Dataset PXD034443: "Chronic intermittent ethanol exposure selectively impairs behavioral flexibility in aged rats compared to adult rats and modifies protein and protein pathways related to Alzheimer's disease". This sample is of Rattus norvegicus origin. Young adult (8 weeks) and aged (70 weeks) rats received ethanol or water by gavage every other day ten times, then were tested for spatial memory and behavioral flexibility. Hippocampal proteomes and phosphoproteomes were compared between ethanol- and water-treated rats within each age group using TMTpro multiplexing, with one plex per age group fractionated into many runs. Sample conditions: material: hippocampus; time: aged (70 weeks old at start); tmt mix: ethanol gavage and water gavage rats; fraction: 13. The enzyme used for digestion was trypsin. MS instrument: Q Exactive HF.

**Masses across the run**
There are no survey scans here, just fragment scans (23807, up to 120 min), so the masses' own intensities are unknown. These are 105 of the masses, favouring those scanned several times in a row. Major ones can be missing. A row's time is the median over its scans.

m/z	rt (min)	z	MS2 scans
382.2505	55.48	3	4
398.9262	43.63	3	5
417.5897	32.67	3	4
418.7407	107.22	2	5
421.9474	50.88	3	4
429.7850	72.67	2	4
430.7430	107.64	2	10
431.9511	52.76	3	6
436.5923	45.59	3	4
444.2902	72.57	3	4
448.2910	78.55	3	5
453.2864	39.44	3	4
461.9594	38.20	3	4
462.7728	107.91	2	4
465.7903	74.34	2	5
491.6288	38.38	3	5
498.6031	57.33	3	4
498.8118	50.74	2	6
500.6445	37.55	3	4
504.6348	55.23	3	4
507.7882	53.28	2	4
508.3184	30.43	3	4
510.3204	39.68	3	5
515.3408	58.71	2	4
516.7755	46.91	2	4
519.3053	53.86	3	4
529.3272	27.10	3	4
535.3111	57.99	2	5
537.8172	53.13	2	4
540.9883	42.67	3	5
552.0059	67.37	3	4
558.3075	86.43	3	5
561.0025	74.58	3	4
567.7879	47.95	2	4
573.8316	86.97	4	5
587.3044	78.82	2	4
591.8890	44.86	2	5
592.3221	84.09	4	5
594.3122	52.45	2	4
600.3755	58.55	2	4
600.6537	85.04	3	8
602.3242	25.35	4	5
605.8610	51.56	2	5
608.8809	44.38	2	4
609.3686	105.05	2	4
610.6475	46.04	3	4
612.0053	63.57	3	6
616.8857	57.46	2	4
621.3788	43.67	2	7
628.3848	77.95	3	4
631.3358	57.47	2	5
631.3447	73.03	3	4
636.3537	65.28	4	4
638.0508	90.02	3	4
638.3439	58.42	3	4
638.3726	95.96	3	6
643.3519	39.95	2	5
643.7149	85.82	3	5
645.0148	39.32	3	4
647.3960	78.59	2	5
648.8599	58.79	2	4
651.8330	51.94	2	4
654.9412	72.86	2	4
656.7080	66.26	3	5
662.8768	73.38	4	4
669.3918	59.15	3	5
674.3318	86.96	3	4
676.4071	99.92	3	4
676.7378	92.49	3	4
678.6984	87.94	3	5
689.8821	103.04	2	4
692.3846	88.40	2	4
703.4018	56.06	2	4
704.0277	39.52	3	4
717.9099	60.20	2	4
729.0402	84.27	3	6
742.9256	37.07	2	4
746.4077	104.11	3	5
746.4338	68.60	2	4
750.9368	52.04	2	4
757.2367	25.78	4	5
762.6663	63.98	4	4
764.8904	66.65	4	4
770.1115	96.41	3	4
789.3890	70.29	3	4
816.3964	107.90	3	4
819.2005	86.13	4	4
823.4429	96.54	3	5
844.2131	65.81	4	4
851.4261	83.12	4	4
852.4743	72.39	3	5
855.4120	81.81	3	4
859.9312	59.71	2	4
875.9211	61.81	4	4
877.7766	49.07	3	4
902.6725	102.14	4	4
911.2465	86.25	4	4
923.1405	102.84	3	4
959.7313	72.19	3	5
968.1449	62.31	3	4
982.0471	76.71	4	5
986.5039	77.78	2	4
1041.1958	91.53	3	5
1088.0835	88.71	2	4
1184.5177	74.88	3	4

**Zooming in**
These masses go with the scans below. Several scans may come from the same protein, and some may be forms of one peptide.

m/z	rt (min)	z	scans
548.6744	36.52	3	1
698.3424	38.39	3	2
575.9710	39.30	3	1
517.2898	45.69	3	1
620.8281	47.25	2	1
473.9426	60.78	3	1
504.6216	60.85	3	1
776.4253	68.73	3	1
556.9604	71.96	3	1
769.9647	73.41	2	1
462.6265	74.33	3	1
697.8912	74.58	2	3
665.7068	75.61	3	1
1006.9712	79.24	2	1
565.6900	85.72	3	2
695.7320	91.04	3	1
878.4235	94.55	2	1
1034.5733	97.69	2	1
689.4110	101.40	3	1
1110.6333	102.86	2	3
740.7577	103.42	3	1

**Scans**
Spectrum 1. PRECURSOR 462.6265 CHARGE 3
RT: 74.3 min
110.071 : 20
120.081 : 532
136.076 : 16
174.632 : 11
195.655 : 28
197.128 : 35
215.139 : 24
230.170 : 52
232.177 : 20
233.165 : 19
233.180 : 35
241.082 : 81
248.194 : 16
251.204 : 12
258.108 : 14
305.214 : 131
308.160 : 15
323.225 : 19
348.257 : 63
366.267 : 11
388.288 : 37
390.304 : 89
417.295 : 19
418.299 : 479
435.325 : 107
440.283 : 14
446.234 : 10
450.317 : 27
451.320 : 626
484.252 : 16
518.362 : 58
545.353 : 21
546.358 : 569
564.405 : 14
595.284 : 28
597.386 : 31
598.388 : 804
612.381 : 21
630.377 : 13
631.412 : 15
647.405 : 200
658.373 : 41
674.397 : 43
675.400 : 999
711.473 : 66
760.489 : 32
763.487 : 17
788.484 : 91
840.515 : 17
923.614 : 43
Peptide candidates:
  (+304.21)-LAGEFLK(+304.21) (good, 95%)
From: Probable ATP-dependent RNA helicase DDX4 (Ddx4, Q64060)
Fragment ions: 120.08 = immonium F; 258.11 = AGE internal; 305.21 = intact tag; 390.30 = a(1); 418.30 = b(1); 451.32 = y(1); 518.36 = a(3); 546.36 = b(3); 564.41 = y(2); 647.41 = a(4); 675.40 = b(4); 711.47 = y(3); 840.52 = y(4)

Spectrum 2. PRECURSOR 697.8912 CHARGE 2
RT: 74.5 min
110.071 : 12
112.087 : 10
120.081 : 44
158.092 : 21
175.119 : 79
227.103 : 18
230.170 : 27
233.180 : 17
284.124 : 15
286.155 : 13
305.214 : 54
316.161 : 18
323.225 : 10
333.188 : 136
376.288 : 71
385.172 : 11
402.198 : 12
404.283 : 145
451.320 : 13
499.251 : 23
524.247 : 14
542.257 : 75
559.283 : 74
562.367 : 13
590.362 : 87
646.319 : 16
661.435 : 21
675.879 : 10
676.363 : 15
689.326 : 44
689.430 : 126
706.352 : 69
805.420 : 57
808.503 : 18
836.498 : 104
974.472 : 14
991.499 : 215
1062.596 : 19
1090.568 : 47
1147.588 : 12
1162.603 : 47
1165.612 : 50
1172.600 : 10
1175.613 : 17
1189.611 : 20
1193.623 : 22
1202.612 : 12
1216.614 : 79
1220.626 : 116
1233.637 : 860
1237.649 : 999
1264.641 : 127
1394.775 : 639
Peptide candidates:
  (+304.21)-VWVFPEGTR (firm, 99%)
From: 1-acyl-sn-glycerol-3-phosphate acyltransferase (Agpat1, F7EQT9)
Fragment ions: 112.09 = immonium R-NH3; 120.08 = immonium F; 158.09 = y(1)-NH3; 175.12 = y(1); 284.12 = PEG internal; 305.21 = intact tag; 316.16 = y(3)-NH3; 333.19 = y(3); 376.29 = a(1); 385.17 = PEGT internal; 404.28 = b(1); 542.26 = y(5)-NH3; 559.28 = y(5); 562.37 = a(2); 590.36 = b(2); 661.44 = a(3); 689.33 = y(6)-NH3; 689.43 = b(3); 706.35 = y(6); 805.42 = y(7); 808.50 = a(4); 836.50 = b(4); 974.47 = y(8)-NH3; 991.50 = y(8); 1062.60 = b(6); 1394.78 = precursor

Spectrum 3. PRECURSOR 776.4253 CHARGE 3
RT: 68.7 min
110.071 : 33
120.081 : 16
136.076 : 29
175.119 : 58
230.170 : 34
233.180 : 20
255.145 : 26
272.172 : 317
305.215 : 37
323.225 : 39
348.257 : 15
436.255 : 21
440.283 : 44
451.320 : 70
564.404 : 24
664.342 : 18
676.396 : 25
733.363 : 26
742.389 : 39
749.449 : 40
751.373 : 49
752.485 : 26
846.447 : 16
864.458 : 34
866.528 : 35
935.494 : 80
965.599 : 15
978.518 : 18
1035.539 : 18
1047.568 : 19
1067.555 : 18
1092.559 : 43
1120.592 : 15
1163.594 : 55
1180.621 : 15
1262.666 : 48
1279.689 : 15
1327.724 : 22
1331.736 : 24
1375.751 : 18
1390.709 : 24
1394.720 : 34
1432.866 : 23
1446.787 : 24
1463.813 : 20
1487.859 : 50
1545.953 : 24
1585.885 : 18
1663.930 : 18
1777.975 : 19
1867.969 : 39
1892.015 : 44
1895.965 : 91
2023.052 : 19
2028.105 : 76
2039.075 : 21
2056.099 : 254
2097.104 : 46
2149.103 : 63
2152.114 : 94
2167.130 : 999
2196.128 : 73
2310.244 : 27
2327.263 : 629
Peptide candidates:
  (+304.21)-MNNSLAIVAGGPRPFPEPR (firm, 99%)
From: Double zinc ribbon and ankyrin repeat-containing protein 1 (Dzank1, D4A039)
Fragment ions: 120.08 = immonium F; 175.12 = y(1); 255.15 = y(2)-NH3; 272.17 = y(2); 305.22 = intact tag; 436.26 = b(1); 664.34 = b(3); 733.36 = b(4)-H2O; 742.39 = y(6); 751.37 = b(4); 846.45 = b(5)-H2O; 864.46 = b(5); 935.49 = b(6); 978.52 = y(8)-NH3; 1035.54 = y(9)-NH3; 1092.56 = y(10)-NH3; 1163.59 = y(11)-NH3; 1180.62 = y(11); 1262.67 = y(12)-NH3; 1279.69 = y(12); 1375.75 = y(13)-NH3; 1446.79 = y(14)-NH3; 1463.81 = y(14); 1585.89 = b(13); 1663.93 = y(16); 1777.98 = y(17); 1892.02 = y(18); 2028.11 = a(17); 2039.08 = b(17)-NH3; 2056.10 = b(17); 2327.26 = precursor

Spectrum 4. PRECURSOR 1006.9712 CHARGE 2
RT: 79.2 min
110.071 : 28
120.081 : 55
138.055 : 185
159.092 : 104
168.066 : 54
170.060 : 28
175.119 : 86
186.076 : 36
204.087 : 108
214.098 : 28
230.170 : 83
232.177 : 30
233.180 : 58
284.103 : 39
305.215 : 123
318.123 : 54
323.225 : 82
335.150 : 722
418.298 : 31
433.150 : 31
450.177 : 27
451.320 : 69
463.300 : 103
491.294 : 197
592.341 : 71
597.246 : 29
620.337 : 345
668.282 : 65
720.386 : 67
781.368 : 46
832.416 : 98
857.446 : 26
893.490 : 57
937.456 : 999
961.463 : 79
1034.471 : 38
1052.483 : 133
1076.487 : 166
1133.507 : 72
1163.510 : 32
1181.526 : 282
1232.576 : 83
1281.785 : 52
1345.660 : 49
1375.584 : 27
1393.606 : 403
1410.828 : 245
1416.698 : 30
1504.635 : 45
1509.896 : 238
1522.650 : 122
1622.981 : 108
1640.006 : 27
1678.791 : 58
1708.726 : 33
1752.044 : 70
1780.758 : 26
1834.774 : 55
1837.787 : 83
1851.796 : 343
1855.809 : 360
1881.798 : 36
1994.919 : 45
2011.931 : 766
Peptide candidates:
  (+304.21)-WEPDEN(+0.98)GVIAFDC(+57.02)R (firm, 99%)
From: Voltage-dependent calcium channel subunit alpha-2/delta-3 (Cacna2d3, Q8CFG5)
Fragment ions: 120.08 = immonium F; 159.09 = immonium W; 175.12 = y(1); 305.22 = intact tag; 318.12 = y(2)-NH3; 335.15 = y(2); 433.15 = y(3)-NH3; 450.18 = y(3); 463.30 = a(1); 491.29 = b(1); 592.34 = a(2); 597.25 = y(4); 620.34 = b(2); 668.28 = y(5); 781.37 = y(6); 832.42 = b(4); 937.46 = y(8); 961.46 = b(5); 1034.47 = y(9)-H2O; 1052.48 = y(9); 1076.49 = b(6); 1133.51 = b(7); 1163.51 = y(10)-H2O; 1181.53 = y(10); 1232.58 = b(8); 1345.66 = b(9); 1375.58 = y(12)-H2O; 1393.61 = y(12); 1416.70 = b(10); 1504.64 = y(13)-H2O; 1522.65 = y(13); 1678.79 = b(12)

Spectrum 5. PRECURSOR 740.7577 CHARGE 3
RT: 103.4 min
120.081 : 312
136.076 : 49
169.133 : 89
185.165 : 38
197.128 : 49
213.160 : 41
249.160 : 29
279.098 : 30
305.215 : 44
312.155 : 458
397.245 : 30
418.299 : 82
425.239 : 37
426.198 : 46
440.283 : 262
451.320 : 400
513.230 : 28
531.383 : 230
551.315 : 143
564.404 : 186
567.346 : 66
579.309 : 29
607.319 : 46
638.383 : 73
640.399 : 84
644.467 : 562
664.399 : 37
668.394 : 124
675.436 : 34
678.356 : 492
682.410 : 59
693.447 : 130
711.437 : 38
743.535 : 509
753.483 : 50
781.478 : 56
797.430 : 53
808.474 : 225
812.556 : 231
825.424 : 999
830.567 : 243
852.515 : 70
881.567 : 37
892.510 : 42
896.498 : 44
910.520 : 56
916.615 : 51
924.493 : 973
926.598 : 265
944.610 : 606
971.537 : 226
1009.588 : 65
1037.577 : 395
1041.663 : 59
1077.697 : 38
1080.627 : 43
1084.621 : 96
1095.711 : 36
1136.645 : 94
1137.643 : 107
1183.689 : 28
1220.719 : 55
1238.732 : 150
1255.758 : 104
Peptide candidates:
  (+304.21)-GMGGAFVLVLYDEIK(+304.21) (firm, 99%)
From: ADP/ATP translocase 1 (Slc25a4, Q05962) (or a close relative)
Fragment ions: 120.08 = immonium F; 136.08 = immonium Y; 185.17 = VL-CO internal; 213.16 = VL internal; 279.10 = YD internal; 305.22 = intact tag; 451.32 = y(1); 564.40 = y(2); 607.32 = b(4); 675.44 = y(3)-H2O; 678.36 = b(5); 693.45 = y(3); 797.43 = a(6); 808.47 = y(4); 825.42 = b(6); 896.50 = a(7); 924.49 = b(7); 971.54 = y(5); 1009.59 = a(8); 1037.58 = b(8); 1084.62 = y(6); 1136.65 = b(9); 1137.64 = b(9) 13C; 1183.69 = y(7)

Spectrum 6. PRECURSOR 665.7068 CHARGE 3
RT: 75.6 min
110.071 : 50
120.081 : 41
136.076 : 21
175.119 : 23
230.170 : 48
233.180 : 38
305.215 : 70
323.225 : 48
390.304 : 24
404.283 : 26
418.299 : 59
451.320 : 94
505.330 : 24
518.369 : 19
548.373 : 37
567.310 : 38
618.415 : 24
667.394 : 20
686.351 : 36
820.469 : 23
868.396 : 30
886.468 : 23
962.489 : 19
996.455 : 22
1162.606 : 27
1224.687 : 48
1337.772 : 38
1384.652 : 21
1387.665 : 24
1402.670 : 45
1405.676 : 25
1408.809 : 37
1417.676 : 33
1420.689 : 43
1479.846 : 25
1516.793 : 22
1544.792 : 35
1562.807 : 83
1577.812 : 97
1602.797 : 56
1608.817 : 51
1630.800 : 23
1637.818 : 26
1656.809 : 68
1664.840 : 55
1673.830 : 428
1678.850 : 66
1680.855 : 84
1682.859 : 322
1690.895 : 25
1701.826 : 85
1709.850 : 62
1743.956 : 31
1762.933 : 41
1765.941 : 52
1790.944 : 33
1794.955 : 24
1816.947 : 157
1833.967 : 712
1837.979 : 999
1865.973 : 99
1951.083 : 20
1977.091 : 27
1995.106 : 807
Peptide candidates: unidentified

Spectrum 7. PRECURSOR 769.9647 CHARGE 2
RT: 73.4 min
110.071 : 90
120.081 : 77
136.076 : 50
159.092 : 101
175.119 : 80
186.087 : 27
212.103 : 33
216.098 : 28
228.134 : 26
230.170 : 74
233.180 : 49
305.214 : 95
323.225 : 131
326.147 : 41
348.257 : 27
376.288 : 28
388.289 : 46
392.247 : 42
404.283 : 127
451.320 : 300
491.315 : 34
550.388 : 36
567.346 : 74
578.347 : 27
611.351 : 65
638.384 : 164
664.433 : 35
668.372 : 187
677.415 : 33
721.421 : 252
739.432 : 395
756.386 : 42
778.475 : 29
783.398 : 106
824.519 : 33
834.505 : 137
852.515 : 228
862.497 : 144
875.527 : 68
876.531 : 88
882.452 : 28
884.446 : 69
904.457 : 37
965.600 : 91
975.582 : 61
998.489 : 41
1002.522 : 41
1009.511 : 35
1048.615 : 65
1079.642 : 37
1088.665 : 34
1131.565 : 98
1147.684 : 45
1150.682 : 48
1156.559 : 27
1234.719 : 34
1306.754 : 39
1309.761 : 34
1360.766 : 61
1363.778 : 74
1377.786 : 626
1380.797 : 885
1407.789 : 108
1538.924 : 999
Peptide candidates:
  (+304.21)-SVSVQGIIIYR (good, 90%)
From: ADP/ATP translocase 1 (Slc25a4, Q05962)
Fragment ions: 136.08 = immonium Y; 175.12 = y(1); 305.21 = intact tag; 392.25 = b(1); 491.32 = b(2); 578.35 = b(3); 677.42 = b(4); 834.51 = a(6); 862.50 = b(6); 975.58 = b(7); 1048.62 = y(9); 1088.67 = b(8); 1147.68 = y(10); 1538.92 = precursor

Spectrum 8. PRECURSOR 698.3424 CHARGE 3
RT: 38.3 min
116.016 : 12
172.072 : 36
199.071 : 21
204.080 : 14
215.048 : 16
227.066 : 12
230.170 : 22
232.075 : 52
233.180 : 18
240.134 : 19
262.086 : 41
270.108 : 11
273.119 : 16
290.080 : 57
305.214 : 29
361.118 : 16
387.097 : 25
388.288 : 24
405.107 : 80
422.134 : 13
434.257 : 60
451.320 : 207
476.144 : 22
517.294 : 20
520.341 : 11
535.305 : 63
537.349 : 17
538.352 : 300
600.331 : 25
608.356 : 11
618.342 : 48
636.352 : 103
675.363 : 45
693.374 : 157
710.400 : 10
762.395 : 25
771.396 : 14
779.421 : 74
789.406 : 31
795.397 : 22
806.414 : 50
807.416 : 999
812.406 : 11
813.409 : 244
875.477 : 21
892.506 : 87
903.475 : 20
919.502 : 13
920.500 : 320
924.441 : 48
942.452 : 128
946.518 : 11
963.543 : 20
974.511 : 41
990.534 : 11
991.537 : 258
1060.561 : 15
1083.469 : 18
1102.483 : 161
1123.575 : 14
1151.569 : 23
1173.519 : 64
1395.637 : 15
Peptide candidates:
  (+304.21)-ETTGNIAC(+57.02)EDC(+57.02)SK(+304.21) (firm, 99%)
From: Voltage-dependent calcium channel subunit alpha-2/delta-3 (Cacna2d3, Q8CFG5)
Fragment ions: 172.07 = GN internal; 204.08 = AC(+57.02)-CO internal; 232.08 = AC(+57.02) internal; 262.09 = C(+57.02)E-CO internal; 273.12 = TGN internal; 290.08 = C(+57.02)E internal; 305.21 = intact tag; 361.12 = AC(+57.02)E internal; 387.10 = C(+57.02)ED-H2O internal; 405.11 = C(+57.02)ED internal; 434.26 = b(1); 451.32 = y(1); 476.14 = AC(+57.02)ED internal; 517.29 = b(2)-H2O; 520.34 = y(2)-H2O; 535.31 = b(2); 538.35 = y(2); 608.36 = a(3); 618.34 = b(3)-H2O; 636.35 = b(3); 675.36 = b(4)-H2O; 693.37 = b(4); 779.42 = a(5); 789.41 = b(5)-H2O; 795.40 = y(4)-H2O; 807.42 = b(5); 813.41 = y(4); 892.51 = a(6); 903.48 = b(6)-NH3; 920.50 = b(6); 924.44 = y(5)-H2O; 942.45 = y(5); 963.54 = a(7); 974.51 = b(7)-NH3; 991.54 = b(7); 1102.48 = y(6); 1123.58 = a(8); 1151.57 = b(8); 1173.52 = y(7); 1395.64 = b(10)

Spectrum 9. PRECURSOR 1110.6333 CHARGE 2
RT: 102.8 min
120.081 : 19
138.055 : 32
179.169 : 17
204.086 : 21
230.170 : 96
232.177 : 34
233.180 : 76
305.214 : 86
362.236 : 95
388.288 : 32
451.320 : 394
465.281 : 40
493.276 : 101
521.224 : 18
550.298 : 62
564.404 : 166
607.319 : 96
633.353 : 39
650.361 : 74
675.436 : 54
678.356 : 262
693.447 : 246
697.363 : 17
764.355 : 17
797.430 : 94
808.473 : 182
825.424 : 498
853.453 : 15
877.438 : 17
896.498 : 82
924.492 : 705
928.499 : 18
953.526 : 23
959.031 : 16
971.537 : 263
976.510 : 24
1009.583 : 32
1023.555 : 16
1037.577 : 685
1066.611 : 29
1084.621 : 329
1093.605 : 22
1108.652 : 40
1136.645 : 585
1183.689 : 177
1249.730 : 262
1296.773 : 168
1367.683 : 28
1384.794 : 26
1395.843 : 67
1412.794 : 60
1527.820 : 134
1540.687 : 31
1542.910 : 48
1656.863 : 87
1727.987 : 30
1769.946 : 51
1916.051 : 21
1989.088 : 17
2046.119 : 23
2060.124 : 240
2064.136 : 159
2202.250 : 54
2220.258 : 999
Same neutral mass as scan 5, in a different charge state. Recurring here: scan 5's b(9), y(1), y(2), y(3), y(4), y(5), y(6) and y(7).
Peptide candidates:
  (+304.21)-GMGGAFVLVLYDEIK(+304.21) (firm, 99%)
From: ADP/ATP translocase 1 (Slc25a4, Q05962) (or a close relative)
Fragment ions: 120.08 = immonium F; 305.21 = intact tag; 362.24 = b(1); 451.32 = y(1); 465.28 = a(2); 493.28 = b(2); 521.22 = LYDE internal; 550.30 = b(3); 564.40 = y(2); 607.32 = b(4); 650.36 = a(5); 675.44 = y(3)-H2O; 678.36 = b(5); 693.45 = y(3); 797.43 = a(6); 808.47 = y(4); 825.42 = b(6); 896.50 = a(7); 924.49 = b(7); 953.53 = y(5)-H2O; 971.54 = y(5); 1009.58 = a(8); 1037.58 = b(8); 1066.61 = y(6)-H2O; 1084.62 = y(6); 1108.65 = a(9); 1136.65 = b(9); 1183.69 = y(7); 1249.73 = b(10); 1296.77 = y(8); 1384.79 = a(11); 1395.84 = y(9); 1412.79 = b(11); 1527.82 = b(12); 1542.91 = y(10); 1656.86 = b(13); 1727.99 = y(13); 1769.95 = b(14); 2220.26 = precursor

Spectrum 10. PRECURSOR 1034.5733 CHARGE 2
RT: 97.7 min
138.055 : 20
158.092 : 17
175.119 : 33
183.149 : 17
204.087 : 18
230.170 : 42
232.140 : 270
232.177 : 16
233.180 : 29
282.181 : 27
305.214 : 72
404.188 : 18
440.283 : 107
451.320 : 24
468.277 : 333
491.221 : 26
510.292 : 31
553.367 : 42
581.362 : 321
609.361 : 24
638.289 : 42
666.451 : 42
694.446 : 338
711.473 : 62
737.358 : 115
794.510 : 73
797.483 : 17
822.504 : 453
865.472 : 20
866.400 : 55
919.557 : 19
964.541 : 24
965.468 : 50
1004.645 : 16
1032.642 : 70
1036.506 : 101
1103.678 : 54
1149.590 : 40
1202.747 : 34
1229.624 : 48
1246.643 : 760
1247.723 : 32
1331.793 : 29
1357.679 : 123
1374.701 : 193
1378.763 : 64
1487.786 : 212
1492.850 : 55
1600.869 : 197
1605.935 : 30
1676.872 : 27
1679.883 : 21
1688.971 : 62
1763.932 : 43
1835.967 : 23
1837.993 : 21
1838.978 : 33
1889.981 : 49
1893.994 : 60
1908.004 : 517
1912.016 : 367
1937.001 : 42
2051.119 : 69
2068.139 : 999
Peptide candidates:
  (+304.21)-YLLQPIAVEVFSGDGR (firm, 99%)
From: WD repeat and FYVE domain-containing protein 3 (Wdfy3, A0A8I6A7K7)
Fragment ions: 158.09 = y(1)-NH3; 175.12 = y(1); 232.14 = y(2); 282.18 = PIA internal; 305.21 = intact tag; 404.19 = y(4); 440.28 = a(1); 468.28 = b(1); 491.22 = y(5); 510.29 = PIAVE internal; 553.37 = a(2); 581.36 = b(2); 609.36 = PIAVEV internal; 638.29 = y(6); 666.45 = a(3); 694.45 = b(3); 737.36 = y(7); 794.51 = a(4); 822.50 = b(4); 866.40 = y(8); 919.56 = b(5); 965.47 = y(9); 1004.65 = a(6); 1032.64 = b(6); 1036.51 = y(10); 1103.68 = b(7); 1149.59 = y(11); 1202.75 = b(8); 1229.62 = y(12)-NH3; 1246.64 = y(12); 1331.79 = b(9); 1357.68 = y(13)-NH3; 1374.70 = y(13); 1487.79 = y(14); 1600.87 = y(15); 2068.14 = precursor

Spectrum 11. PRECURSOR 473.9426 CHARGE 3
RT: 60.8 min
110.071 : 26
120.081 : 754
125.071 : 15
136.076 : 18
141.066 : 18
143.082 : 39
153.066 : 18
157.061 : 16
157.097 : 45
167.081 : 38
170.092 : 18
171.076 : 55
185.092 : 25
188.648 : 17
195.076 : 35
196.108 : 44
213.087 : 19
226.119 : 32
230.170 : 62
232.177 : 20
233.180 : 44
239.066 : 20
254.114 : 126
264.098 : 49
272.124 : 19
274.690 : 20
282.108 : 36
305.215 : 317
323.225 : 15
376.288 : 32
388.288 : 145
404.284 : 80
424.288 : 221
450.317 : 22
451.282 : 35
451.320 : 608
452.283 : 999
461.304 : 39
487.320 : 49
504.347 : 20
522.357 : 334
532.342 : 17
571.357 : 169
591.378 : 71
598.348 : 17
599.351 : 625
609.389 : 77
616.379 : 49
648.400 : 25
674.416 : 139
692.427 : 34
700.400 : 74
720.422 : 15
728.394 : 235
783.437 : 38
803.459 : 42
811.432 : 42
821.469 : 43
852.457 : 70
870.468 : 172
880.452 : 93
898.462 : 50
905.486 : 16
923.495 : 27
Peptide candidates:
  (+304.21)-FFET(-18.01)SAK(+304.21) (good, 85%)
From: Ras-related protein Rab-3C (Rab3c, P62824) (or a close relative)
Fragment ions: 120.08 = immonium F; 143.08 = T(-18.01)S-CO internal; 153.07 = T(-18.01)S-H2O internal; 171.08 = T(-18.01)S internal; 185.09 = ET(-18.01)-CO internal; 195.08 = ET(-18.01)-H2O internal; 213.09 = ET(-18.01) internal; 305.22 = intact tag; 424.29 = a(1); 451.32 = y(1); 452.28 = b(1); 504.35 = y(2)-H2O; 522.36 = y(2); 571.36 = a(2); 591.38 = y(3)-H2O; 599.35 = b(2); 609.39 = y(3); 674.42 = y(4)-H2O; 692.43 = y(4); 700.40 = a(3); 728.39 = b(3); 783.44 = a(4); 803.46 = y(5)-H2O; 811.43 = b(4); 821.47 = y(5); 870.47 = a(5); 880.45 = b(5)-H2O; 898.46 = b(5)

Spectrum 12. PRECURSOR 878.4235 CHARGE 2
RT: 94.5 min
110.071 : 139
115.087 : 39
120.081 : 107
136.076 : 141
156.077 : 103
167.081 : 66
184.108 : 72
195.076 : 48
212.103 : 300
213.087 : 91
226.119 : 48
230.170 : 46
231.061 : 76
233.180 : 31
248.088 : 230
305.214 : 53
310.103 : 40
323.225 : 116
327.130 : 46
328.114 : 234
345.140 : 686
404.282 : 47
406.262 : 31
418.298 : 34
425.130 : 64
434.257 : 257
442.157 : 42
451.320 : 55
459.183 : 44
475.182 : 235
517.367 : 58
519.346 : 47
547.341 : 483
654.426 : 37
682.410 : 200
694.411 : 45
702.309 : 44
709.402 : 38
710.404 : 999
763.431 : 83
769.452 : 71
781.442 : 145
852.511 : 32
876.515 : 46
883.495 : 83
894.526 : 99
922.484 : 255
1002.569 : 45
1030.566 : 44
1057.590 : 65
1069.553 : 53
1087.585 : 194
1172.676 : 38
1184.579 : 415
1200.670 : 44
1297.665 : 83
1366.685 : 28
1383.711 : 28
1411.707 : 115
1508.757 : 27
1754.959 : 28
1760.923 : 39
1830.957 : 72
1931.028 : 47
Peptide candidates:
  (+304.21)-ELYPDFDLNPND (firm, 99%)
From: DNA repair protein SWI5 homolog (Swi5, Q63ZV7)
Fragment ions: 120.08 = immonium F; 136.08 = immonium Y; 184.11 = NP-CO internal; 212.10 = NP internal; 213.09 = PD internal; 231.06 = y(2)-NH3; 248.09 = y(2); 305.21 = intact tag; 327.13 = y(3)-H2O; 328.11 = y(3)-NH3; 345.14 = y(3); 406.26 = a(1); 434.26 = b(1); 442.16 = y(4)-NH3; 459.18 = y(4); 475.18 = PDFD internal; 519.35 = a(2); 547.34 = b(2); 682.41 = a(3); 702.31 = PDFDLN internal; 710.40 = b(3); 922.48 = b(5); 1069.55 = b(6); 1184.58 = b(7); 1297.67 = b(8); 1383.71 = a(9); 1411.71 = b(9); 1508.76 = b(10)

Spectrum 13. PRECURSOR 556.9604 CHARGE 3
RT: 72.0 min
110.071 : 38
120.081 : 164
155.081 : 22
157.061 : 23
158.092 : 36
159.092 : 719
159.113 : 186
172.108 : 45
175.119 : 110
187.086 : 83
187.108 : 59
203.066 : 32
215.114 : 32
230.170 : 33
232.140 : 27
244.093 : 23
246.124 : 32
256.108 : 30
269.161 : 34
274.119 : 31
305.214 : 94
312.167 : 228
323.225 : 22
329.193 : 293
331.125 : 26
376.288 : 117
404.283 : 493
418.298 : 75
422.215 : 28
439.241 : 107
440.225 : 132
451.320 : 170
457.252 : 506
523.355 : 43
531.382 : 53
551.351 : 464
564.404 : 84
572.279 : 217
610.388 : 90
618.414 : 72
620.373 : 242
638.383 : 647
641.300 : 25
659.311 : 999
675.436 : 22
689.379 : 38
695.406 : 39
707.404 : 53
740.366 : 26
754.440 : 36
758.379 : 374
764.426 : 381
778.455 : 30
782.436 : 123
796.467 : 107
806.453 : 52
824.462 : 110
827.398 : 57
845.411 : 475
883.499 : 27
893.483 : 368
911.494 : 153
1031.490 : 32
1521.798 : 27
Peptide candidates:
  (+304.21)-VFSWSVSDQPGR (firm, 99%)
From: WD repeat and FYVE domain-containing protein 3 (Wdfy3, A0A8I6A7K7)
Fragment ions: 120.08 = immonium F; 155.08 = PG internal; 158.09 = y(1)-NH3; 159.09 = immonium W; 159.11 = SV-CO internal; 175.12 = y(1); 187.11 = SV internal; 203.07 = SD internal; 215.11 = y(2)-NH3; 232.14 = y(2); 244.09 = DQ internal; 246.12 = SW-CO internal; 256.11 = SW-H2O internal; 274.12 = SW internal; 305.21 = intact tag; 312.17 = y(3)-NH3; 329.19 = y(3); 331.13 = SDQ internal; 376.29 = a(1); 404.28 = b(1); 439.24 = y(4)-H2O; 440.23 = y(4)-NH3; 457.25 = y(4); 523.36 = a(2); 551.35 = b(2); 572.28 = y(5); 610.39 = a(3); 620.37 = b(3)-H2O; 638.38 = b(3); 641.30 = y(6)-H2O; 659.31 = y(6); 740.37 = y(7)-H2O; 758.38 = y(7); 796.47 = a(4); 806.45 = b(4)-H2O; 824.46 = b(4); 827.40 = y(8)-H2O; 845.41 = y(8); 883.50 = a(5); 893.48 = b(5)-H2O; 911.49 = b(5); 1031.49 = y(9)

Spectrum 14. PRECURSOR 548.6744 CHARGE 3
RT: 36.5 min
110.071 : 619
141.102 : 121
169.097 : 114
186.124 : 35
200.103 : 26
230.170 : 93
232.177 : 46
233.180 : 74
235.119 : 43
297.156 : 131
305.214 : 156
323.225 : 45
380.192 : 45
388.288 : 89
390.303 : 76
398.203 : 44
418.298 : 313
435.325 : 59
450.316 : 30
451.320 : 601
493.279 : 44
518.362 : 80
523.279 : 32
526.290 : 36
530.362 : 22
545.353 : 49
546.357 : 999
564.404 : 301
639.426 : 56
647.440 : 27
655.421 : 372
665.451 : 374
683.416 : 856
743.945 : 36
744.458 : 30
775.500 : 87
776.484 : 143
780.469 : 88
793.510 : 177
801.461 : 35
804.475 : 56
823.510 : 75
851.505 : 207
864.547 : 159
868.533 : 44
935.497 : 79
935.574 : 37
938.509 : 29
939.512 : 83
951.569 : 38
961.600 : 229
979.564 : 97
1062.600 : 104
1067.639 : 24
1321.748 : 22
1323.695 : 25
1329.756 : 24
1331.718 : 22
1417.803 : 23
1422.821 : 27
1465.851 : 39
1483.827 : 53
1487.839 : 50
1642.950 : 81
Peptide candidates:
  (+304.21)-LQHPAQTLK(+304.21) (firm, 99%)
From: Major facilitator superfamily domain-containing protein 10 (Mfsd10, A0A8I5ZZQ6)
Fragment ions: 110.07 = immonium H; 141.10 = PA-CO internal; 169.10 = PA internal; 200.10 = AQ internal; 235.12 = HP internal; 297.16 = PAQ internal; 305.21 = intact tag; 390.30 = a(1); 398.20 = PAQT internal; 418.30 = b(1); 451.32 = y(1); 518.36 = a(2); 546.36 = b(2); 564.40 = y(2); 647.44 = y(3)-H2O; 655.42 = a(3); 665.45 = y(3); 683.42 = b(3); 775.50 = y(4)-H2O; 776.48 = y(4)-NH3; 780.47 = b(4); 793.51 = y(4); 823.51 = a(5); 851.51 = b(5); 864.55 = y(5); 951.57 = a(6); 961.60 = y(6); 979.56 = b(6); 1062.60 = b(7)-H2O

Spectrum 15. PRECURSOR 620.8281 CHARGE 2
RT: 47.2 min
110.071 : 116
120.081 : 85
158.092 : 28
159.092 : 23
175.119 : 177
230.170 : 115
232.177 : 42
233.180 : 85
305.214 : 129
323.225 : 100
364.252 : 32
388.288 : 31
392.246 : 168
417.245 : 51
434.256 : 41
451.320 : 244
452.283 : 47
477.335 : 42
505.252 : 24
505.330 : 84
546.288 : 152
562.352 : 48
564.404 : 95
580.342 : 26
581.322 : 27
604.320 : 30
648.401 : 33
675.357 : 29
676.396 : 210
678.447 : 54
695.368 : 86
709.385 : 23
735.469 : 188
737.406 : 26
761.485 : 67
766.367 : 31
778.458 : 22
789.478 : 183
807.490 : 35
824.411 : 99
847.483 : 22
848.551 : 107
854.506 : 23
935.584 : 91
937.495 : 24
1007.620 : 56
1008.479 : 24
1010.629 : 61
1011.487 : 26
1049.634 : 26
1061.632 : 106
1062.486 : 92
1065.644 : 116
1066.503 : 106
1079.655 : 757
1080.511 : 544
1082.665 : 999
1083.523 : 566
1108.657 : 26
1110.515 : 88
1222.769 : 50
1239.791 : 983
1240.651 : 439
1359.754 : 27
Peptide candidates:
  (+304.21)-FQDELER (good, 90%)
From: Integrin subunit alpha D (Itgam, A0A0G2K4L8)
Fragment ions: 120.08 = immonium F; 158.09 = y(1)-NH3; 175.12 = y(1); 305.21 = intact tag; 417.25 = y(3); 452.28 = b(1); 546.29 = y(4); 580.34 = b(2); 695.37 = b(3); 824.41 = b(4); 937.50 = b(5); 1240.65 = precursor

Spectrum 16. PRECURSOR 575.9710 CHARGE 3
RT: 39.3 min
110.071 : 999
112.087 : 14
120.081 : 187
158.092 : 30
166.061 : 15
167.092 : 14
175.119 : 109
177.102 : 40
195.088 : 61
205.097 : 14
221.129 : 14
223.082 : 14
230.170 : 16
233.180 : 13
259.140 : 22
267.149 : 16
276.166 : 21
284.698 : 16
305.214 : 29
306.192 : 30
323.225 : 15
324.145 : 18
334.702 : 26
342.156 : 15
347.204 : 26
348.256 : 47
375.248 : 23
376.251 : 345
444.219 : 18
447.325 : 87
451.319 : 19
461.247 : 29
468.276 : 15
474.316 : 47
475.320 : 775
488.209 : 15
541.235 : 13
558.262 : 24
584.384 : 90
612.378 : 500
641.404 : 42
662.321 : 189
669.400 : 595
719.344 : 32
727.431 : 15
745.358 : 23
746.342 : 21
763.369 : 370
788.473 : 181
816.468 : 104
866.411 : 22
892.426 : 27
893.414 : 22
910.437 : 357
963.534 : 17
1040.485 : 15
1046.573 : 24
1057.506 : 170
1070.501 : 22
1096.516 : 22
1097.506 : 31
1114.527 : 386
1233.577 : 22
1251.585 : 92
Peptide candidates:
  (+304.21)-AVHGFFTSNNATR (firm, 99%)
From: 26S proteasome non-ATPase regulatory subunit 3 (Psmd3, A6HIT6)
Fragment ions: 110.07 = immonium H; 112.09 = immonium R-NH3; 120.08 = immonium F; 158.09 = y(1)-NH3; 167.09 = HG-CO internal; 175.12 = y(1); 177.10 = GF-CO internal; 195.09 = HG internal; 205.10 = GF internal; 259.14 = y(2)-NH3; 276.17 = y(2); 305.21 = intact tag; 342.16 = HGF internal; 347.20 = y(3); 348.26 = a(1); 376.25 = b(1); 444.22 = y(4)-NH3; 447.33 = a(2); 461.25 = y(4); 475.32 = b(2); 558.26 = y(5)-NH3; 584.38 = a(3); 612.38 = b(3); 641.40 = a(4); 662.32 = y(6); 669.40 = b(4); 745.36 = y(7)-H2O; 746.34 = y(7)-NH3; 763.37 = y(7); 788.47 = a(5); 816.47 = b(5); 892.43 = y(8)-H2O; 893.41 = y(8)-NH3; 910.44 = y(8); 963.53 = b(6); 1040.49 = y(9)-NH3; 1046.57 = b(7)-H2O; 1057.51 = y(9); 1096.52 = y(10)-H2O; 1097.51 = y(10)-NH3; 1114.53 = y(10); 1233.58 = y(11)-H2O; 1251.59 = y(11)

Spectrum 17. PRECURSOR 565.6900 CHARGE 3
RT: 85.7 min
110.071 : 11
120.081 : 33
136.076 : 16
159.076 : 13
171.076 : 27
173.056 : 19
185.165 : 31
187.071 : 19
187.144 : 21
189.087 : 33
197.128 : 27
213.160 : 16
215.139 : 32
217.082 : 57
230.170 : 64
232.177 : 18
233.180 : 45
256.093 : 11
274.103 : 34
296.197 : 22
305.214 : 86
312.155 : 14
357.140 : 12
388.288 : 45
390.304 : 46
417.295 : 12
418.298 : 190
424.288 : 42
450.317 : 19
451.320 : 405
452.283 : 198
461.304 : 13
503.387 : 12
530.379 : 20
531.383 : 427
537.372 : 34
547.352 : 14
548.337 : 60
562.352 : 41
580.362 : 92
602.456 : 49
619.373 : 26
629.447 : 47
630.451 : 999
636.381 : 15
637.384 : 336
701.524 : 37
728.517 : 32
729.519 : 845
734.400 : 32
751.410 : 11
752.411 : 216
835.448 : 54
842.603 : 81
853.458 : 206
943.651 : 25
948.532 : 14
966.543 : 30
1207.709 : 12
Peptide candidates:
  (+304.21)-ILVVITDGEK(+304.21) (firm, 99%)
From: Integrin subunit alpha D (Itgam, A0A0G2K4L8)
Fragment ions: 159.08 = GE-CO internal; 173.06 = DG internal; 185.17 = LV-CO internal; 187.07 = GE internal; 187.14 = IT-CO internal; 189.09 = TD-CO internal; 197.13 = IT-H2O internal; 213.16 = LV internal; 215.14 = IT internal; 217.08 = TD internal; 256.09 = TDG-H2O internal; 274.10 = TDG internal; 305.21 = intact tag; 390.30 = a(1); 418.30 = b(1); 451.32 = y(1); 503.39 = a(2); 531.38 = b(2); 562.35 = y(2)-H2O; 580.36 = y(2); 602.46 = a(3); 619.37 = y(3)-H2O; 630.45 = b(3); 637.38 = y(3); 701.52 = a(4); 729.52 = b(4); 734.40 = y(4)-H2O; 752.41 = y(4); 835.45 = y(5)-H2O; 842.60 = b(5); 853.46 = y(5); 943.65 = b(6); 948.53 = y(6)-H2O; 966.54 = y(6)

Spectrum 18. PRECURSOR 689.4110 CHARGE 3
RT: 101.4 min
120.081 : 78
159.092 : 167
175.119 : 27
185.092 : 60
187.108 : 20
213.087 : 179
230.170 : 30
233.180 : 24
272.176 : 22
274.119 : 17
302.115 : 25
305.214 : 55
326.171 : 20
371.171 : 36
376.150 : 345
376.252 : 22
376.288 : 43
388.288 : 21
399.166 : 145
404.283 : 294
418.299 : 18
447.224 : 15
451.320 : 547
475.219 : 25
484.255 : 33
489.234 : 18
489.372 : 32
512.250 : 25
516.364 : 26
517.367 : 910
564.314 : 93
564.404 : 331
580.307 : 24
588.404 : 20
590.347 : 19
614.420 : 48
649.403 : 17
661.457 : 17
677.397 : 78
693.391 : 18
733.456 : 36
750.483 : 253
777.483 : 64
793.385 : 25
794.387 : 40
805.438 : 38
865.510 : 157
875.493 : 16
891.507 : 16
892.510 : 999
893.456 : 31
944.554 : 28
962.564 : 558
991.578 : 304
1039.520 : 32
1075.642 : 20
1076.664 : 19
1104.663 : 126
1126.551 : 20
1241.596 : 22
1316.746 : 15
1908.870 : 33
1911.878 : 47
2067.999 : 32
Peptide candidates:
  (+304.21)-VIPYDVLPDWLK(+304.21) (firm, 99%)
From: Adiponectin receptor 1 (Adipor1, Q6P746)
Fragment ions: 159.09 = immonium W; 185.09 = PD-CO internal; 213.09 = PD internal; 274.12 = DW-CO internal; 302.12 = DW internal; 305.21 = intact tag; 326.17 = LPD internal; 376.15 = PYD internal; 376.29 = a(1); 399.17 = PDW internal; 404.28 = b(1); 451.32 = y(1); 475.22 = PYDV internal; 489.23 = IPYD internal; 489.37 = a(2); 512.25 = LPDW internal; 517.37 = b(2); 564.40 = y(2); 614.42 = b(3); 733.46 = y(3)-NH3; 750.48 = y(3); 777.48 = b(4); 865.51 = y(4); 892.51 = b(5); 944.55 = y(5)-H2O; 962.56 = y(5); 991.58 = b(6); 1075.64 = y(6); 1076.66 = a(7); 1104.66 = b(7); 1316.75 = b(9)

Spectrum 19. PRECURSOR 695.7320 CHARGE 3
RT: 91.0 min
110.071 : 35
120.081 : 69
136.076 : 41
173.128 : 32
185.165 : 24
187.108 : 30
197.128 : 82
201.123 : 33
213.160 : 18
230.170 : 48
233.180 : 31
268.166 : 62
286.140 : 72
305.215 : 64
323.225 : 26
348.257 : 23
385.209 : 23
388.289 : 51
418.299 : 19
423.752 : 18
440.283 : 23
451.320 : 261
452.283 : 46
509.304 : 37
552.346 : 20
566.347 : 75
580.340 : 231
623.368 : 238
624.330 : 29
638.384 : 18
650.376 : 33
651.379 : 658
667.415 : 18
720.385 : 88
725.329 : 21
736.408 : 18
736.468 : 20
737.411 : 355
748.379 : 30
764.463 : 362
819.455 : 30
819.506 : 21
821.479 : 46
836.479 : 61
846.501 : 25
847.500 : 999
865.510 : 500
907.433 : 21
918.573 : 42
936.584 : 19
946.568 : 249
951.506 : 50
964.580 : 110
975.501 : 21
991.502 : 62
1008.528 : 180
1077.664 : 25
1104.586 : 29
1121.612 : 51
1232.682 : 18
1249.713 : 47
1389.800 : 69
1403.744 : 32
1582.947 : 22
Peptide candidates:
  (+304.21)-FGAALTVLGDVNGDK(+304.21) (firm, 99%)
From: Integrin subunit alpha D (Itgam, A0A0G2K4L8)
Fragment ions: 120.08 = immonium F; 173.13 = TV-CO internal; 185.17 = VL-CO internal; 201.12 = TV internal; 213.16 = VL internal; 286.14 = LGD internal; 305.22 = intact tag; 385.21 = VLGD internal; 451.32 = y(1); 452.28 = b(1); 509.30 = b(2); 552.35 = a(3); 566.35 = y(2); 580.34 = b(3); 623.37 = y(3); 651.38 = b(4); 720.39 = y(4)-NH3; 736.47 = a(5); 737.41 = y(4); 764.46 = b(5); 819.46 = y(5)-NH3; 836.48 = y(5); 847.50 = b(6)-H2O; 865.51 = b(6); 936.58 = a(7); 946.57 = b(7)-H2O; 951.51 = y(6); 964.58 = b(7); 991.50 = y(7)-NH3; 1008.53 = y(7); 1077.66 = b(8); 1104.59 = y(8)-NH3; 1121.61 = y(8); 1249.71 = b(10)

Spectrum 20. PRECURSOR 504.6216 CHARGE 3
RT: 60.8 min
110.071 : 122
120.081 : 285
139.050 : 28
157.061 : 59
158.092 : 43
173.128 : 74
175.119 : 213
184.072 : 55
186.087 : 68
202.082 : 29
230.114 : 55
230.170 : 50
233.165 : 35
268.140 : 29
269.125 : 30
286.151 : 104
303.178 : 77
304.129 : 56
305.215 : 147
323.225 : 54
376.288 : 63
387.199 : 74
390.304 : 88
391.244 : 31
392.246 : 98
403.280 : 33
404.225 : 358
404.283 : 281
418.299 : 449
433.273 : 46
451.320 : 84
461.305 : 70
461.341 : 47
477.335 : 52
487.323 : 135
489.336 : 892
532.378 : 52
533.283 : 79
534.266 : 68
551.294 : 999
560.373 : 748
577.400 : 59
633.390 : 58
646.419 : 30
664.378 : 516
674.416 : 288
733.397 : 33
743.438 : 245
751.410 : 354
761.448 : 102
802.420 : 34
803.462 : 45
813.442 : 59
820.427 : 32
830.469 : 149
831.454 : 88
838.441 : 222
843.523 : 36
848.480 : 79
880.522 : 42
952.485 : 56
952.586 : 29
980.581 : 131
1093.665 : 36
Peptide candidates:
  (+304.21)-LAANSSLFTQR (firm, 99%)
From: Citron rho-interacting kinase (Cit, E9PSL7)
Fragment ions: 120.08 = immonium F; 158.09 = y(1)-NH3; 175.12 = y(1); 184.07 = NS-H2O internal; 186.09 = AN internal; 202.08 = NS internal; 230.11 = TQ internal; 286.15 = y(2)-NH3; 303.18 = y(2); 305.22 = intact tag; 387.20 = y(3)-NH3; 390.30 = a(1); 404.23 = y(3); 418.30 = b(1); 461.34 = a(2); 489.34 = b(2); 532.38 = a(3); 533.28 = y(4)-H2O; 534.27 = y(4)-NH3; 551.29 = y(4); 560.37 = b(3); 646.42 = a(4); 664.38 = y(5); 674.42 = b(4); 733.40 = y(6)-H2O; 743.44 = b(5)-H2O; 751.41 = y(6); 761.45 = b(5); 820.43 = y(7)-H2O; 830.47 = b(6)-H2O; 831.45 = b(6)-NH3; 838.44 = y(7); 848.48 = b(6); 952.49 = y(8)

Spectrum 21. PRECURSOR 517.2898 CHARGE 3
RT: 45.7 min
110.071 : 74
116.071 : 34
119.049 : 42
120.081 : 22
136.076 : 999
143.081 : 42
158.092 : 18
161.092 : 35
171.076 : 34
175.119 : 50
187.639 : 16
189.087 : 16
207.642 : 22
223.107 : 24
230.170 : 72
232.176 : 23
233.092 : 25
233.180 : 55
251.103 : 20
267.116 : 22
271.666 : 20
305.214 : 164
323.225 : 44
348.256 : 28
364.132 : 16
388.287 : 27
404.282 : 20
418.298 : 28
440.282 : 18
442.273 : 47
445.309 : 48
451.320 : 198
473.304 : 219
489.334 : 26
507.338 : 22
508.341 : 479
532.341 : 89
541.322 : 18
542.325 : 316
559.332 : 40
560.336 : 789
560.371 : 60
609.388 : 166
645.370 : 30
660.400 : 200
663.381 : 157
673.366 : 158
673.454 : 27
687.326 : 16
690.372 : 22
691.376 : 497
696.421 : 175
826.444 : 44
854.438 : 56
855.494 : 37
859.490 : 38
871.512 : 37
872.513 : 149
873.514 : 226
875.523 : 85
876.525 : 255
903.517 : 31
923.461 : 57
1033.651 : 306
Peptide candidates:
  (+304.21)-PASMYSTGK(+304.21) (good, 90%)
From: Tripartite motif-containing protein 2 (Trim2, D3ZQG6)
Fragment ions: 136.08 = immonium Y; 161.09 = ST-CO internal; 171.08 = ST-H2O internal; 189.09 = ST internal; 223.11 = YS-CO internal; 233.09 = YS-H2O internal; 251.10 = YS internal; 305.21 = intact tag; 445.31 = a(2); 451.32 = y(1); 473.30 = b(2); 508.34 = y(2); 532.34 = a(3); 542.33 = b(3)-H2O; 560.34 = b(3); 609.39 = y(3); 663.38 = a(4); 673.37 = b(4)-H2O; 691.38 = b(4); 696.42 = y(4); 826.44 = a(5); 854.44 = b(5); 859.49 = y(5); 923.46 = b(6)-H2O

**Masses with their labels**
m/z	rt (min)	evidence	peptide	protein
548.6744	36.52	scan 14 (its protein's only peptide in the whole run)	(+304.21)-LQHPAQTLK(+304.21)	Mfsd10 (rests on one peptide)
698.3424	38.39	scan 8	(+304.21)-ETTGNIAC(+57.02)EDC(+57.02)SK(+304.21)	Cacna2d3
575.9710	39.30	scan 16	(+304.21)-AVHGFFTSNNATR	Psmd3
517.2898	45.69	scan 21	(+304.21)-PASMYSTGK(+304.21)	Trim2
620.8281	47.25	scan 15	(+304.21)-FQDELER	Itgam
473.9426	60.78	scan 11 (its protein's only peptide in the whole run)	(+304.21)-FFET(-18.01)SAK(+304.21)	Rab3c (or a close relative) (rests on one peptide)
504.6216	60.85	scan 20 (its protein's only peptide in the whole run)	(+304.21)-LAANSSLFTQR	Cit (rests on one peptide)
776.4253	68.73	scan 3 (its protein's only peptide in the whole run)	(+304.21)-MNNSLAIVAGGPRPFPEPR	Dzank1 (rests on one peptide)
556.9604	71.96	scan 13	(+304.21)-VFSWSVSDQPGR	Wdfy3
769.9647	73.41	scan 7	(+304.21)-SVSVQGIIIYR	Slc25a4
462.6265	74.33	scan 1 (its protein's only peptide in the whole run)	(+304.21)-LAGEFLK(+304.21)	Ddx4 (rests on one peptide)
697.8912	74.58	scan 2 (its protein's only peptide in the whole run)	(+304.21)-VWVFPEGTR	Agpat1 (rests on one peptide)
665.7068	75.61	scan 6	unlabelled	-
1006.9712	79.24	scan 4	(+304.21)-WEPDEN(+0.98)GVIAFDC(+57.02)R	Cacna2d3
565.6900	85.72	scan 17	(+304.21)-ILVVITDGEK(+304.21)	Itgam
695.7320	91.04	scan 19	(+304.21)-FGAALTVLGDVNGDK(+304.21)	Itgam
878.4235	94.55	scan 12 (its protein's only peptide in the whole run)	(+304.21)-ELYPDFDLNPND	Swi5 (rests on one peptide)
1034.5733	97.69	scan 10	(+304.21)-YLLQPIAVEVFSGDGR	Wdfy3
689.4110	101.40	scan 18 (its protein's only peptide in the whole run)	(+304.21)-VIPYDVLPDWLK(+304.21)	Adipor1 (rests on one peptide)
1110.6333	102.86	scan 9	(+304.21)-GMGGAFVLVLYDEIK(+304.21)	Slc25a4 (or a close relative)
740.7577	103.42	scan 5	(+304.21)-GMGGAFVLVLYDEIK(+304.21)	Slc25a4 (or a close relative)

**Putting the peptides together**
- Scans 4 and 8: 2 peptides of Voltage-dependent calcium channel subunit alpha-2/delta-3 (Cacna2d3, Q8CFG5). These scans cover residues 229-242 and 978-990 of its 1085 residues.
- Scans 5, 7 and 9: 2 peptides of ADP/ATP translocase 1 (Slc25a4, Q05962). These scans cover residues 178-188 and 281-295 of its 298 residues. 1 of the peptides could also come from a close relative.
- Scans 10 and 13: 2 peptides of WD repeat and FYVE domain-containing protein 3 (Wdfy3, A0A8I6A7K7). These scans cover residues 2623-2638 and 3433-3444 of its 3525 residues.
- Scans 15, 17 and 19: 3 peptides of Integrin subunit alpha D (Itgam, A0A0G2K4L8). These scans cover residues 252-261, 521-535 and 1010-1016 of its 1152 residues.